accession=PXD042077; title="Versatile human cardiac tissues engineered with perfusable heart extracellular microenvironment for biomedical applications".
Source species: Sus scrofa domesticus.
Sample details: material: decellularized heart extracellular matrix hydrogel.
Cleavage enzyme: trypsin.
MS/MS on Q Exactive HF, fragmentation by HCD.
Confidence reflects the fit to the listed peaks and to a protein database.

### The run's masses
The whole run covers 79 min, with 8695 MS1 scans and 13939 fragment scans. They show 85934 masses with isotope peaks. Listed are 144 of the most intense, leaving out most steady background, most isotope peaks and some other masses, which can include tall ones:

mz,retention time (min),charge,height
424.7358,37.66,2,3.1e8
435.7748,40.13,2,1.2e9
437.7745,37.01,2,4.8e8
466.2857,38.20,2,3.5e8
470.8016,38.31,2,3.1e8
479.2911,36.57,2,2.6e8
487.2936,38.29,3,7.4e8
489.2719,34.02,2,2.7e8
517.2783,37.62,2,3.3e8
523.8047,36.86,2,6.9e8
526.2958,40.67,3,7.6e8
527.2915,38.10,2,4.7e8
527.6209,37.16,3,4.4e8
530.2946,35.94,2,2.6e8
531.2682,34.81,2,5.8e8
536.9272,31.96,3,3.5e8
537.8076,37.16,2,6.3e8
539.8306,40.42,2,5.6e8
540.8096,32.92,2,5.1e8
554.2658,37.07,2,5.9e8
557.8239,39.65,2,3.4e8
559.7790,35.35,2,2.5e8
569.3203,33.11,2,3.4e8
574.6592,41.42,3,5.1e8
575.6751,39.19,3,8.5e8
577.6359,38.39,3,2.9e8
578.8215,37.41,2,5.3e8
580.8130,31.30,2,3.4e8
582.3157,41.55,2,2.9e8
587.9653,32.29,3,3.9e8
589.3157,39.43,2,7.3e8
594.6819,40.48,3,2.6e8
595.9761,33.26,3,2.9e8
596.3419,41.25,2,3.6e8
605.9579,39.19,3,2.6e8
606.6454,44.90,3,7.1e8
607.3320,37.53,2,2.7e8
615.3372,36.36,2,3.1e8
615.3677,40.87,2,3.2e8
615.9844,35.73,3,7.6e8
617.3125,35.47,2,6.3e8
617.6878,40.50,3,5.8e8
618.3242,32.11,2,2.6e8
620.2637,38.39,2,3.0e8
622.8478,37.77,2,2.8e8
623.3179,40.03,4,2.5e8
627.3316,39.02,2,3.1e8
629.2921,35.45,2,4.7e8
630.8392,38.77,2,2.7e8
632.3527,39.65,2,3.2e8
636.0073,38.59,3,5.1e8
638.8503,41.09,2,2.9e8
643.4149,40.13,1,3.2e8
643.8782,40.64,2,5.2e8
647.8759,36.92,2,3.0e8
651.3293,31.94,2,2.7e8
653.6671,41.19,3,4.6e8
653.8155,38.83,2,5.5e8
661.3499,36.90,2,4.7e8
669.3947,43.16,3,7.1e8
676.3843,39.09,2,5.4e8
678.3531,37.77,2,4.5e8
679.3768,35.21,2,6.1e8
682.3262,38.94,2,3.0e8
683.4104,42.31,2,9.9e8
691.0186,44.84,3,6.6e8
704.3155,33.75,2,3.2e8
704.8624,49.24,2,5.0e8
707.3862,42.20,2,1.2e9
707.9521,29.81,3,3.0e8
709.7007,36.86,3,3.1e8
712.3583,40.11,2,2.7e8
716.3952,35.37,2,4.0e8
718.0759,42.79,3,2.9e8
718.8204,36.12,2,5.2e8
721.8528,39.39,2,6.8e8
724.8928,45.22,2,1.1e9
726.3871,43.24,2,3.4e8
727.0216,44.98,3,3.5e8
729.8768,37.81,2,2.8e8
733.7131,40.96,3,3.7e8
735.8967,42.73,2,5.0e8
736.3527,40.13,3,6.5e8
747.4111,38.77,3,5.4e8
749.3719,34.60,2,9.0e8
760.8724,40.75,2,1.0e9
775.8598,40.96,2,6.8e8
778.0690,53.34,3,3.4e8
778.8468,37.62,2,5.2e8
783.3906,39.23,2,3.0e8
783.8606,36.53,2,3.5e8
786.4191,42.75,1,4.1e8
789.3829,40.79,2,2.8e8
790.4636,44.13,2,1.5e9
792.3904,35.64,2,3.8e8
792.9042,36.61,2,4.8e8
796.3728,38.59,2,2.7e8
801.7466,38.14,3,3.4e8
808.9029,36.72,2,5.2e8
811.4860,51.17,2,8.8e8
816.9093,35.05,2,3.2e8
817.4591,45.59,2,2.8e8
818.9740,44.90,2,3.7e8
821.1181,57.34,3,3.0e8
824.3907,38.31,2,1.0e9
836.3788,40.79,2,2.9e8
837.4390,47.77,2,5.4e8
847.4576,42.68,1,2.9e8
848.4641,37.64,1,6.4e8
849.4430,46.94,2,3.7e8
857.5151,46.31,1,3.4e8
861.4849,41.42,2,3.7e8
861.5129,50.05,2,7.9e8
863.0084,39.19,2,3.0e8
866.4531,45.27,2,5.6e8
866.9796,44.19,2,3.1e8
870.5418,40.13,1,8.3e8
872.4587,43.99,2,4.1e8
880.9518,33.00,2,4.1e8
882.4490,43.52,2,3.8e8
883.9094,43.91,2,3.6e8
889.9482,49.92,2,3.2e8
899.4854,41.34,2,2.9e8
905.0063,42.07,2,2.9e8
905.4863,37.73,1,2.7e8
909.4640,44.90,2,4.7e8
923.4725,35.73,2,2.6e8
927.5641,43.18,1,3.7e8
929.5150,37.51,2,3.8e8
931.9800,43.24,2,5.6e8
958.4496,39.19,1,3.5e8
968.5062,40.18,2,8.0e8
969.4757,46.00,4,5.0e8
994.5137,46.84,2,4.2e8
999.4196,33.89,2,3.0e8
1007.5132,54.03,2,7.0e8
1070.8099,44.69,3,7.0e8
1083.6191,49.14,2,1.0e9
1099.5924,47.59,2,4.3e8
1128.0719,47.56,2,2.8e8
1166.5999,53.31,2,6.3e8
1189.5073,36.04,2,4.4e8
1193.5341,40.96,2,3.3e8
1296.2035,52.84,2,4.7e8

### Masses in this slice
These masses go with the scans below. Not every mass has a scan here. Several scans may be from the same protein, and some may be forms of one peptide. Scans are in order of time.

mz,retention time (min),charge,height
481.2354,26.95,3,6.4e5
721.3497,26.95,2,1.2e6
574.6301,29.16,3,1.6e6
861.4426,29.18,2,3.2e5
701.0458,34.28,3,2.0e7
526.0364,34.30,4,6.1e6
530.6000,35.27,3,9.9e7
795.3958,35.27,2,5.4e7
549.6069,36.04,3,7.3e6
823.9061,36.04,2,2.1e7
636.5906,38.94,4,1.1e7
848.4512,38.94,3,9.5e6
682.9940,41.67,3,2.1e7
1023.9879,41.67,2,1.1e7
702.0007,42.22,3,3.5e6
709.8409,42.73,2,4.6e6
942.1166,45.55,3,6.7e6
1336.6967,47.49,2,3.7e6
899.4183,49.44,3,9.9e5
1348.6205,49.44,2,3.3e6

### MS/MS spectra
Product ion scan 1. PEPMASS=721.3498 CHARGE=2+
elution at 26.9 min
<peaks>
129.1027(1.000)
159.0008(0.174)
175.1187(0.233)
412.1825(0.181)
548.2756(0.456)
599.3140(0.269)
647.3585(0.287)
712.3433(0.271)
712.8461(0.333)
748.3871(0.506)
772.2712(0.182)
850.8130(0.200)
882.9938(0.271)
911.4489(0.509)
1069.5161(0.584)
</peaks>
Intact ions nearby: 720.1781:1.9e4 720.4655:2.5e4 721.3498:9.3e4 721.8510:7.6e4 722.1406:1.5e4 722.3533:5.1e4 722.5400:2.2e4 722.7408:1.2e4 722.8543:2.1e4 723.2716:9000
Peak annotations: 175.12 y1; 548.28 y5; 647.36 y6; 748.39 y7; 911.45 y8; 1069.52 y10; 599.31 y11^2; 412.18 b4-H2O; 712.34 p-H2O^2; 712.85 p-NH3^2
Sequence: EDKGTYTVTASNR
Chance of being right: 99%

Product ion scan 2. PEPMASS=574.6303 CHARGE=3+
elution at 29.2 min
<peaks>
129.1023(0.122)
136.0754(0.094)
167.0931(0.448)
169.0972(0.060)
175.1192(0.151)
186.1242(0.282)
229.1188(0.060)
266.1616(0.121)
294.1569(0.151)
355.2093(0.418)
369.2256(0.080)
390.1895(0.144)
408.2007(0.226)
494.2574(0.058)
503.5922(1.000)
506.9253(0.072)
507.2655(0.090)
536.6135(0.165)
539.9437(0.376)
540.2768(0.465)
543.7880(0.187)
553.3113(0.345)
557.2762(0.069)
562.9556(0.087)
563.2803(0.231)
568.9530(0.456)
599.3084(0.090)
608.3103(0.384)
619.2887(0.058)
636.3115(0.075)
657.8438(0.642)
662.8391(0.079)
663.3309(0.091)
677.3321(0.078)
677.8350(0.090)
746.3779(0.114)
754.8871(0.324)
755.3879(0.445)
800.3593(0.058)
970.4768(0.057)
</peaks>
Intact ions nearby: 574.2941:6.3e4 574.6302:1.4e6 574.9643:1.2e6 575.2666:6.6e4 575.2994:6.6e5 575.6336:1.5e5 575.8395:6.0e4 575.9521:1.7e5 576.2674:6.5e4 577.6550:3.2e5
Peak annotations: 175.12 y1; 369.23 y3; 553.31 y5; 355.21 y6^2; 494.26 y8^2; 543.79 y9^2; 608.31 y10^2; 657.84 y11^2; 754.89 y12^2; 503.59 y12^3; 536.61 y13^3; 408.20 b3; 507.27 b4; 636.31 b5; 677.33 b11^2; 970.48 y8-NH3; 599.31 y10-H2O^2; 746.38 y12-NH3^2; 390.19 b3-H2O; 619.29 b5-NH3; 186.12 a2; 568.95 p-NH3^3; 229.12 internal-VE; 266.16 internal-VH[Carbamidomethyl]-CO; 294.16 internal-VH[Carbamidomethyl]; 136.08 immonium Y; 677.84 b11^2 isotope; 755.39 y12^2 isotope
Sequence: NVH[Carbamidomethyl]VEVYDRPSPPR
Chance of being right: 90%

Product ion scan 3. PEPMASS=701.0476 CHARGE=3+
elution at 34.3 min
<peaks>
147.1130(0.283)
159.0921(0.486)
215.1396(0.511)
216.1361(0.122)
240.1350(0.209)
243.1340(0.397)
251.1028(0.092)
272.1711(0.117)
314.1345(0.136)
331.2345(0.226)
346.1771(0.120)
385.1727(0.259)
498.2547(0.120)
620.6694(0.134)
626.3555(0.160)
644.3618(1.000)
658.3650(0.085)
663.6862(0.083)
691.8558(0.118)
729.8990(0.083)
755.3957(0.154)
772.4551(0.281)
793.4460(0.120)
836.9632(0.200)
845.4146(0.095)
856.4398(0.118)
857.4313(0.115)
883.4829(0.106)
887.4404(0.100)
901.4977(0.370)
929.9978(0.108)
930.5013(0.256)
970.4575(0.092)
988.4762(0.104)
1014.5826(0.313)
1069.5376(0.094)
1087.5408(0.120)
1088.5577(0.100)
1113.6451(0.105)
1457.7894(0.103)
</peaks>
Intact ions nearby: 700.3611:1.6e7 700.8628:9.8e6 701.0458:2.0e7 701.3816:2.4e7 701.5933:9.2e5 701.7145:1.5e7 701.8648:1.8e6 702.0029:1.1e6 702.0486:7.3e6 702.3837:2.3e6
Peak annotations: 147.11 y1; 331.23 y3; 644.36 y6; 772.46 y7; 901.50 y8; 1014.58 y9; 1113.65 y10; 793.45 y14^2; 836.96 y15^2; 930.00 y16^2; 243.13 b2; 988.48 b8; 1087.54 b9; 626.36 y6-H2O; 883.48 y8-H2O; 970.46 b8-H2O; 1069.54 b9-H2O; 215.14 a2; 216.14 internal-SK; 314.13 internal-PTD; 385.17 internal-PTDA; 498.25 internal-PTDAL; 159.09 immonium W
Sequence: IEWSKNETVIEKPTDALK
Chance of being right: 99%

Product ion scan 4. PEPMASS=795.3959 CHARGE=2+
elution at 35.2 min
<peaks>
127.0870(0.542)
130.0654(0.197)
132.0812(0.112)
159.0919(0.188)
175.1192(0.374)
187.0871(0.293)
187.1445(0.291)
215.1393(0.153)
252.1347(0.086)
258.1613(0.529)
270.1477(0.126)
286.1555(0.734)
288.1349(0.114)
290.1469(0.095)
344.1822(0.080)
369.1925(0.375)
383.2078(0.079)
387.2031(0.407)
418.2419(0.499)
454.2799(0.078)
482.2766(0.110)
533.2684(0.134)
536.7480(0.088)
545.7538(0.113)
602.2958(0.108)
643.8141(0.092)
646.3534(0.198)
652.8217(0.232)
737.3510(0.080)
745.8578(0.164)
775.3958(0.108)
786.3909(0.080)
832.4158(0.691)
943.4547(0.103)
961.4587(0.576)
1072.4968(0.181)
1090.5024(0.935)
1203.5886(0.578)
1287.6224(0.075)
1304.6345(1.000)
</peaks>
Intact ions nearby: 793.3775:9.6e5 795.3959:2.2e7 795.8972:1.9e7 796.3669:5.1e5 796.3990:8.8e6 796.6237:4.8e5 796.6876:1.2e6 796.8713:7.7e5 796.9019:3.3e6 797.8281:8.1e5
Peak annotations: 175.12 y1; 290.15 y2; 418.24 y3; 533.27 y4; 646.35 y5; 775.40 y6; 832.42 y7; 961.46 y8; 1090.50 y9; 545.75 y9^2; 1203.59 y10; 602.30 y10^2; 1304.63 y11; 652.82 y11^2; 745.86 y12^2; 286.16 b2; 387.20 b3; 943.45 y8-H2O; 1072.50 y9-H2O; 536.75 y9-H2O^2; 643.81 y11-H2O^2; 737.35 y12-NH3^2; 369.19 b3-H2O; 482.28 b4-H2O; 258.16 a2; 786.39 p-H2O^2; 187.14 internal-TI-CO; 215.14 internal-TI; 288.13 internal-WT; 344.18 internal-TIE; 159.09 immonium W
Sequence: VWTIEEGELDKDR
Chance of being right: 99%

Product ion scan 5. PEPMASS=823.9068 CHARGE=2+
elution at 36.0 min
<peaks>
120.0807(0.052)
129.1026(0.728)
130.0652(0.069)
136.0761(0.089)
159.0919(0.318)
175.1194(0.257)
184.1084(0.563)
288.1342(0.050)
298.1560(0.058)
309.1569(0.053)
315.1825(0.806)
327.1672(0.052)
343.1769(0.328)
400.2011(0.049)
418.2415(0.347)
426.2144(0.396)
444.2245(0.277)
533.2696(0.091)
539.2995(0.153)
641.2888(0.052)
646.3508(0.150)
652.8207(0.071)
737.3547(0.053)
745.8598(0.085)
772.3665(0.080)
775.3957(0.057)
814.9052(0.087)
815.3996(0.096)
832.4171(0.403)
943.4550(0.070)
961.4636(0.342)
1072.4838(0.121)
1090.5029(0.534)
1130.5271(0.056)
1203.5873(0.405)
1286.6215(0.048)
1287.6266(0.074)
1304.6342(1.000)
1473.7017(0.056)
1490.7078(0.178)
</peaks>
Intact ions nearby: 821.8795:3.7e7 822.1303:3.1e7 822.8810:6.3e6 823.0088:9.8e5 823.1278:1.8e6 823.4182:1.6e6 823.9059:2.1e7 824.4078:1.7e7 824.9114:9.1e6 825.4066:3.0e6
Relative to scan 4, the neutral mass is about 57.02 Da heavier. The peaks in common include that scan's y6, y7, y8, y9, y10, y11, y11^2 and y12^2. Shifted by that mass: scan 4's b2 to 343.18, b3 to 444.22.
Peak annotations: 175.12 y1; 418.24 y3; 533.27 y4; 646.35 y5; 775.40 y6; 832.42 y7; 961.46 y8; 1090.50 y9; 1203.59 y10; 1304.63 y11; 652.82 y11^2; 1490.71 y12; 745.86 y12^2; 343.18 b2; 444.22 b3; 815.40 b6; 943.46 y8-H2O; 1072.48 y9-H2O; 1286.62 y11-H2O; 737.35 y12-NH3^2; 426.21 b3-H2O; 539.30 b4-H2O; 129.10 a1; 315.18 a2; 814.91 p-H2O^2; 288.13 internal-WT; 159.09 immonium W; 1287.63 y11-H2O isotope
Sequence: [Carbamidomethyl]-VWTIEEGELDKDR
Chance of being right: 85%

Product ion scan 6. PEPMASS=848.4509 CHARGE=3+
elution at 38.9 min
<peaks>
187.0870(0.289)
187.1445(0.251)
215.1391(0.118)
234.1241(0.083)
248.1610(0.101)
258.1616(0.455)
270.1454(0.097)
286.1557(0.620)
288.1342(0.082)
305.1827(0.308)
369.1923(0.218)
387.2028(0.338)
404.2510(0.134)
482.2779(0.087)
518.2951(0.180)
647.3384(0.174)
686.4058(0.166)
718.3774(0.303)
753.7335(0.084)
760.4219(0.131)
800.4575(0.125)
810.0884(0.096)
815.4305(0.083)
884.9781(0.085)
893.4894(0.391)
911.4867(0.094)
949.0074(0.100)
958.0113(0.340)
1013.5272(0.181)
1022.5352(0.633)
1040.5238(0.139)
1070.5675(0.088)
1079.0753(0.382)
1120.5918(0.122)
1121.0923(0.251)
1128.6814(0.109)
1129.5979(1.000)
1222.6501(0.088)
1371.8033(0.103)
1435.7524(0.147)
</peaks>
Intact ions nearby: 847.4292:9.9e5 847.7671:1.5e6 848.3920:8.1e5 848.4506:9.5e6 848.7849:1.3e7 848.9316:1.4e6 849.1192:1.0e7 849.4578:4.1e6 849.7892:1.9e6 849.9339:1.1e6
Against scan 4, this peptide measures about 953.55 Da heavier. Shared peaks include that scan's b2 and b3. Moved by the same mass, divided by the ion's charge: scan 4's y1 to 1128.68 (y10 here), y3 to 1371.80 (y12 here), y9^2 to 1022.54 (y18^2 here), y10^2 to 1079.08 (y19^2 here), y11^2 to 1129.60 (y20^2 here).
Peak annotations: 248.16 y2; 305.18 y3; 404.25 y4; 518.30 y5; 647.34 y6; 760.42 y7; 1128.68 y10; 1371.80 y12; 686.41 y12^2; 800.46 y14^2; 893.49 y16^2; 958.01 y17^2; 1022.54 y18^2; 1079.08 y19^2; 1129.60 y20^2; 1222.65 y21^2; 815.43 y21^3; 286.16 b2; 387.20 b3; 949.01 b16^2; 1013.53 b17^2; 884.98 y16-NH3^2; 1120.59 y20-H2O^2; 1121.09 y20-NH3^2; 369.19 b3-H2O; 482.28 b4-H2O; 258.16 a2; 187.14 internal-TI-CO; 215.14 internal-TI; 288.13 internal-WT
Sequence: VWTIEEGELDKDRVIIENVGTK
Chance of being right: 99%

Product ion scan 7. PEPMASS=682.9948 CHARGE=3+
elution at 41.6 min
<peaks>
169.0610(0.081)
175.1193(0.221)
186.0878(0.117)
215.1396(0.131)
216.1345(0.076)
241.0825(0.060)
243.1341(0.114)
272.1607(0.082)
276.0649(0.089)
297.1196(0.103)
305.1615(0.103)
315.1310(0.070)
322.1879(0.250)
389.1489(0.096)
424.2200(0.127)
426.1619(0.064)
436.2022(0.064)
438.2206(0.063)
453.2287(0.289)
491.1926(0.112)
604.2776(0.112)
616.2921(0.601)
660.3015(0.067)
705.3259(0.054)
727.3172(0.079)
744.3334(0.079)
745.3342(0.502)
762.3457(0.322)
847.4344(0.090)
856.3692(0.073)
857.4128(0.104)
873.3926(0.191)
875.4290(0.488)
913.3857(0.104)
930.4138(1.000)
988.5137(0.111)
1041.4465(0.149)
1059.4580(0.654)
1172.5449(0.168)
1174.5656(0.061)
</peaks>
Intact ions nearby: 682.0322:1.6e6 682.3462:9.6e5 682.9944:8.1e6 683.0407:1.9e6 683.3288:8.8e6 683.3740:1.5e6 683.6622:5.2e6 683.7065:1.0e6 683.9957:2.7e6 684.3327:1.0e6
Peak annotations: 175.12 y1; 322.19 y2; 453.23 y3; 616.29 y4; 745.33 y5; 873.39 y6; 930.41 y7; 1059.46 y8; 1172.54 y9; 216.13 b2; 491.19 b4; 604.28 b5; 705.33 b6; 762.35 b7; 875.43 b8; 438.22 b8^2; 988.51 b9; 305.16 y2-NH3; 436.20 y3-NH3; 727.32 y5-H2O; 856.37 y6-NH3; 913.39 y7-NH3; 1041.45 y8-H2O; 744.33 b7-H2O; 857.41 b8-H2O; 847.43 a8; 186.09 internal-GQ; 215.14 internal-IT; 243.13 internal-LE; 272.16 internal-ITG; 276.06 internal-C[Carbamidomethyl]D; 297.12 internal-EGQ-H2O; 315.13 internal-EGQ; 389.15 internal-C[Carbamidomethyl]DI
Sequence: SKC[Carbamidomethyl]DITGLLEGQEYMFR
Chance of being right: 99%

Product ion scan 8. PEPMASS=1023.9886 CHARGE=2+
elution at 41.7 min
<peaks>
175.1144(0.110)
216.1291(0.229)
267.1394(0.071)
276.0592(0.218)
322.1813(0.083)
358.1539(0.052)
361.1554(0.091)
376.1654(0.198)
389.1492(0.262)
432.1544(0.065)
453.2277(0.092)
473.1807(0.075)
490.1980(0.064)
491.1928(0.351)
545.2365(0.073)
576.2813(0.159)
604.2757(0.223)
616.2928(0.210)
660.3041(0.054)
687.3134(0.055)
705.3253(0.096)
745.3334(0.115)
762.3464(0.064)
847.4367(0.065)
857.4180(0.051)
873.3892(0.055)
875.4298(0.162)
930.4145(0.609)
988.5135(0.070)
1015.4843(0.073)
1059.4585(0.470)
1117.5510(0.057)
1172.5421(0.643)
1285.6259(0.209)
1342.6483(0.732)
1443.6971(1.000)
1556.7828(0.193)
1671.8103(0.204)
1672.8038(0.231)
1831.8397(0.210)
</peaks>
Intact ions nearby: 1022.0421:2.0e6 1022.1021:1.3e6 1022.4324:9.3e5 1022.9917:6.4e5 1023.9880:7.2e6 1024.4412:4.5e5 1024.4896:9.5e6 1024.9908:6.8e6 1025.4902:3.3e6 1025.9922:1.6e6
Same neutral mass as scan 7, at another charge and at about the same time. Recurring here: that scan's b9, y3, y4, y5, y6, y7, y8 and y9.
Peak annotations: 453.23 y3; 616.29 y4; 745.33 y5; 873.39 y6; 930.41 y7; 1059.46 y8; 1172.54 y9; 1285.63 y10; 1342.65 y11; 1443.70 y12; 1556.78 y13; 1671.81 y14; 1831.84 y15; 376.17 b3; 491.19 b4; 604.28 b5; 705.33 b6; 762.35 b7; 875.43 b8; 988.51 b9; 1117.55 b10; 358.15 b3-H2O; 473.18 b4-H2O; 687.31 b6-H2O; 857.42 b8-H2O; 576.28 a5; 847.44 a8; 389.15 internal-C[Carbamidomethyl]DI; 490.20 internal-C[Carbamidomethyl]DIT; 1672.80 y14 isotope
Sequence: SKC[Carbamidomethyl]DITGLLEGQEYMFR
Chance of being right: 99%

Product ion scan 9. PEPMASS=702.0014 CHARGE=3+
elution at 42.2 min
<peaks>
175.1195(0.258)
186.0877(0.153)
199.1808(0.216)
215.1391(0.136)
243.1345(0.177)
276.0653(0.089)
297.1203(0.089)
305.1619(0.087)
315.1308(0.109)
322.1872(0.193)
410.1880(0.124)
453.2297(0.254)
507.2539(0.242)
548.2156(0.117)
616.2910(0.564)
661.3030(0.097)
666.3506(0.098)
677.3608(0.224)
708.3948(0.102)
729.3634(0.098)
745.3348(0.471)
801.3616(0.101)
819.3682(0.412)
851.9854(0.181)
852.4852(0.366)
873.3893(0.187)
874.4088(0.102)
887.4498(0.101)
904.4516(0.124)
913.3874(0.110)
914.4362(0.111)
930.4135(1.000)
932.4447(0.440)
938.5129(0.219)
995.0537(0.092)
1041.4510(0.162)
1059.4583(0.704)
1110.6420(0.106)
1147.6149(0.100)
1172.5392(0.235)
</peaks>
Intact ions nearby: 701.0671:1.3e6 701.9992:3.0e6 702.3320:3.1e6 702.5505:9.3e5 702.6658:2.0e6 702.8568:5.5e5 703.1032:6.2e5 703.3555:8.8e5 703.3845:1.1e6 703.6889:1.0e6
Compared with scan 8, this peptide measures about 57.02 Da heavier. Recurring here: scan 8's y3, y4, y5, y6, y7, y8 and y9. Shifted by that mass: that scan's b4 to 548.22, b5 to 661.30, b7 to 819.37, b8 to 932.44.
Peak annotations: 175.12 y1; 322.19 y2; 453.23 y3; 616.29 y4; 745.33 y5; 873.39 y6; 930.41 y7; 1059.46 y8; 1172.54 y9; 548.22 b4; 661.30 b5; 819.37 b7; 410.19 b7^2; 932.44 b8; 305.16 y2-NH3; 913.39 y7-NH3; 1041.45 y8-H2O; 801.36 b7-H2O; 914.44 b8-H2O; 904.45 a8; 186.09 internal-GQ; 215.14 internal-IT; 243.13 internal-LE; 276.07 internal-C[Carbamidomethyl]D; 297.12 internal-EGQ-H2O; 315.13 internal-EGQ
Sequence: [Carbamidomethyl]-SKC[Carbamidomethyl]DITGLLEGQEYMFR
Chance of being right: 70%

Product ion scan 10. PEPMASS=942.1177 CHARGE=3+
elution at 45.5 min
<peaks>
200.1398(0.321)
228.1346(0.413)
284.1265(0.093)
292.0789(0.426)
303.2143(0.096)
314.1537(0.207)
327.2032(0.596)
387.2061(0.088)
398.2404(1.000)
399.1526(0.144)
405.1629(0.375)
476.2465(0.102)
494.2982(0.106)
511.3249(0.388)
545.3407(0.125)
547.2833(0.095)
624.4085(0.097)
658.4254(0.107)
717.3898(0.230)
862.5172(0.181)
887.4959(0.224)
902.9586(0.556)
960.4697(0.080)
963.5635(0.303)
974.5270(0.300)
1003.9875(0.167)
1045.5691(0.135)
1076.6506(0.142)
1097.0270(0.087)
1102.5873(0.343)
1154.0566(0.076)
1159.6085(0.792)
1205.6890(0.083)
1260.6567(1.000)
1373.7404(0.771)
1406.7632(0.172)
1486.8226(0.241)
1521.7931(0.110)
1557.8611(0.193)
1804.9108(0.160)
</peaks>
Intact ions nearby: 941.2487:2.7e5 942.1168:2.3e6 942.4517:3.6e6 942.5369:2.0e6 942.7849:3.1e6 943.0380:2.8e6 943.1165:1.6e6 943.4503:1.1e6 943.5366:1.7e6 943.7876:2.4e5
Peak annotations: 303.21 y2; 545.34 y4; 658.43 y5; 862.52 y7; 963.56 y8; 1076.65 y9; 1205.69 y10; 1406.76 y13; 1521.79 y14; 1804.91 y17; 902.96 y17^2; 960.47 y18^2; 1003.99 y19^2; 1097.03 y20^2; 1154.06 y21^2; 292.08 b2; 405.16 b3; 284.13 internal-DPA; 387.21 internal-C[Carbamidomethyl]LL; 399.15 internal-DPAD
Sequence: MC[Carbamidomethyl]LLNWSDPADDGGSEITGFIIERK
Chance of being right: 99%

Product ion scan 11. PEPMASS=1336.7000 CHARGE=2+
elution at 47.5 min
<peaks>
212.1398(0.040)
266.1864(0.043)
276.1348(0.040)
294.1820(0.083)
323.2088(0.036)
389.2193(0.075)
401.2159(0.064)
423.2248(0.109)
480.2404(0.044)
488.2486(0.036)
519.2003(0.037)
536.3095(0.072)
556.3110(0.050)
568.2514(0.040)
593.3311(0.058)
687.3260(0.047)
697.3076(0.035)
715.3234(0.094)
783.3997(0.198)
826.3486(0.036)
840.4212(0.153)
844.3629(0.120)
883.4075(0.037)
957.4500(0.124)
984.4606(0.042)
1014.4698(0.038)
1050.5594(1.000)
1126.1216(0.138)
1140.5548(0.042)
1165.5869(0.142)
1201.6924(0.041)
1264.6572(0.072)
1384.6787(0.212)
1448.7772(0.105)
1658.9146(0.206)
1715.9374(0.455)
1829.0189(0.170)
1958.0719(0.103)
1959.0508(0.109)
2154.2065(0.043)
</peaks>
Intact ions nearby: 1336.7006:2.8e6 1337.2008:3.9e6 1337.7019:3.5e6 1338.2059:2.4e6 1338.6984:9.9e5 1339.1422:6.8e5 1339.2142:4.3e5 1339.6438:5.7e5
Peak annotations: 401.22 y3; 488.25 y4; 783.40 y7; 840.42 y8; 1050.56 y10; 1165.59 y11; 1264.66 y12; 1448.78 y14; 1658.91 y16; 1715.94 y17; 1829.02 y18; 1958.07 y19; 1126.12 y22^2; 519.20 b5; 715.32 b7; 844.36 b8; 957.45 b9; 1014.47 b10; 697.31 b7-H2O; 826.35 b8-H2O; 687.33 a7; 294.18 internal-PPV; 423.22 internal-PPVE; 536.31 internal-PPVEI; 593.33 internal-PPVEIG
Sequence: FGC[Carbamidomethyl]GPPVEIGPILAVDPLGPPTSPER
Chance of being right: 99%

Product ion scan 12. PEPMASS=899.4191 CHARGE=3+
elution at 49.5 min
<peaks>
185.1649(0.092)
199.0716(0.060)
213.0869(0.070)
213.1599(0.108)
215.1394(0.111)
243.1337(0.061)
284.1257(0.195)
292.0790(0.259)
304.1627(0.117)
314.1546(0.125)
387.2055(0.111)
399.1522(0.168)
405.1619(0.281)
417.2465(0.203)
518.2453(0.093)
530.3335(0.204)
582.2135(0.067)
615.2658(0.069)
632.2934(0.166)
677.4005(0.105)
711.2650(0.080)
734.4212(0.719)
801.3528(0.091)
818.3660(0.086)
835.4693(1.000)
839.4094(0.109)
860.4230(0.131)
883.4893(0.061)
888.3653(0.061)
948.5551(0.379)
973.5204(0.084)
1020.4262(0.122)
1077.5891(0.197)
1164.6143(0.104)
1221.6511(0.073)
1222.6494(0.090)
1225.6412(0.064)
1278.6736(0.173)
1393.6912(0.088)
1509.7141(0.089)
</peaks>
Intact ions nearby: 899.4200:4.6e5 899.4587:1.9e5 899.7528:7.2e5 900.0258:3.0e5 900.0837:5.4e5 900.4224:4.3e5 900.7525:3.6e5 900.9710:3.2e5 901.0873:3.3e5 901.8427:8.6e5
Relative to scan 10, the neutral mass is about 128.10 Da lighter. Recurring here: scan 10's b2 and b3. Shifted by that mass: that scan's y4 to 417.25 (y3 here), y5 to 530.33 (y4 here), y7 to 734.42 (y6 here), y8 to 835.47 (y7 here), y9 to 948.56 (y8 here).
Peak annotations: 304.16 y2; 417.25 y3; 530.33 y4; 677.40 y5; 734.42 y6; 835.47 y7; 948.56 y8; 1077.59 y9; 1164.61 y10; 1221.65 y11; 1278.67 y12; 1393.69 y13; 292.08 b2; 405.16 b3; 518.25 b4; 632.29 b5; 818.37 b6; 1020.43 b8; 615.27 b5-NH3; 801.35 b6-NH3; 888.37 b7-NH3; 213.09 internal-DP; 215.14 internal-IT; 243.13 internal-EI; 284.13 internal-DPA; 387.21 internal-C[Carbamidomethyl]LL; 399.15 internal-DPAD; 1222.65 y11 isotope
Sequence: MC[Carbamidomethyl]LLNWSDPADDGGSEITGFIIER
Chance of being right: 99%

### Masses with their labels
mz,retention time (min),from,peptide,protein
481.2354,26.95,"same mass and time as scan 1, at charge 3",EDKGTYTVTASNR,Titin (A0A8D0P1X1)
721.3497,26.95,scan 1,EDKGTYTVTASNR,Titin (A0A8D0P1X1)
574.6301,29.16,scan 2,NVH[Carbamidomethyl]VEVYDRPSPPR,Titin (A0A8D0P1X1)
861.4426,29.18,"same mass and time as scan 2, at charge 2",NVH[Carbamidomethyl]VEVYDRPSPPR,Titin (A0A8D0P1X1)
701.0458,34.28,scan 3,IEWSKNETVIEKPTDALK,Titin (A0A8D0P1X1)
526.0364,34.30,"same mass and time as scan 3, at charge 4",IEWSKNETVIEKPTDALK,Titin (A0A8D0P1X1)
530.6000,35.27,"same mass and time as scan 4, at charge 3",VWTIEEGELDKDR,Titin (A0A8D0P1X1)
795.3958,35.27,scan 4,VWTIEEGELDKDR,Titin (A0A8D0P1X1)
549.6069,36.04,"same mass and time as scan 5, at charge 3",[Carbamidomethyl]-VWTIEEGELDKDR,Titin (A0A8D0P1X1)
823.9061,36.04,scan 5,[Carbamidomethyl]-VWTIEEGELDKDR,Titin (A0A8D0P1X1)
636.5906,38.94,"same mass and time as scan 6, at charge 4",VWTIEEGELDKDRVIIENVGTK,Titin (A0A8D0P1X1)
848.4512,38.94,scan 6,VWTIEEGELDKDRVIIENVGTK,Titin (A0A8D0P1X1)
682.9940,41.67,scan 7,SKC[Carbamidomethyl]DITGLLEGQEYMFR,Titin (A0A8D0P1X1)
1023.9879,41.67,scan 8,SKC[Carbamidomethyl]DITGLLEGQEYMFR,Titin (A0A8D0P1X1)
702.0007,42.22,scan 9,[Carbamidomethyl]-SKC[Carbamidomethyl]DITGLLEGQEYMFR (uncertain),"Titin (A0A8D0P1X1), if the peptide is right"
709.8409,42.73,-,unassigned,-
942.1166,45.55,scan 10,MC[Carbamidomethyl]LLNWSDPADDGGSEITGFIIERK,Titin (A0A8D0P1X1)
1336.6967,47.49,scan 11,FGC[Carbamidomethyl]GPPVEIGPILAVDPLGPPTSPER,Titin (A0A8D0P1X1)
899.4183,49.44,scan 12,MC[Carbamidomethyl]LLNWSDPADDGGSEITGFIIER,Titin (A0A8D0P1X1)
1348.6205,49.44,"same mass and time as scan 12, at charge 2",MC[Carbamidomethyl]LLNWSDPADDGGSEITGFIIER,Titin (A0A8D0P1X1)

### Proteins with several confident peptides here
- Scans 1, 2, 3, 4, 5, 6, 7, 8, 10, 11 and 12: 9 peptides of Titin (A0A8D0P1X1). These scans cover residues 8745-8766, 8820-8844, 8860-8876, 8883-8908, 9038-9055, 9078-9090 and 9097-9110 of its 27034 residues. Scan 9 may belong here too.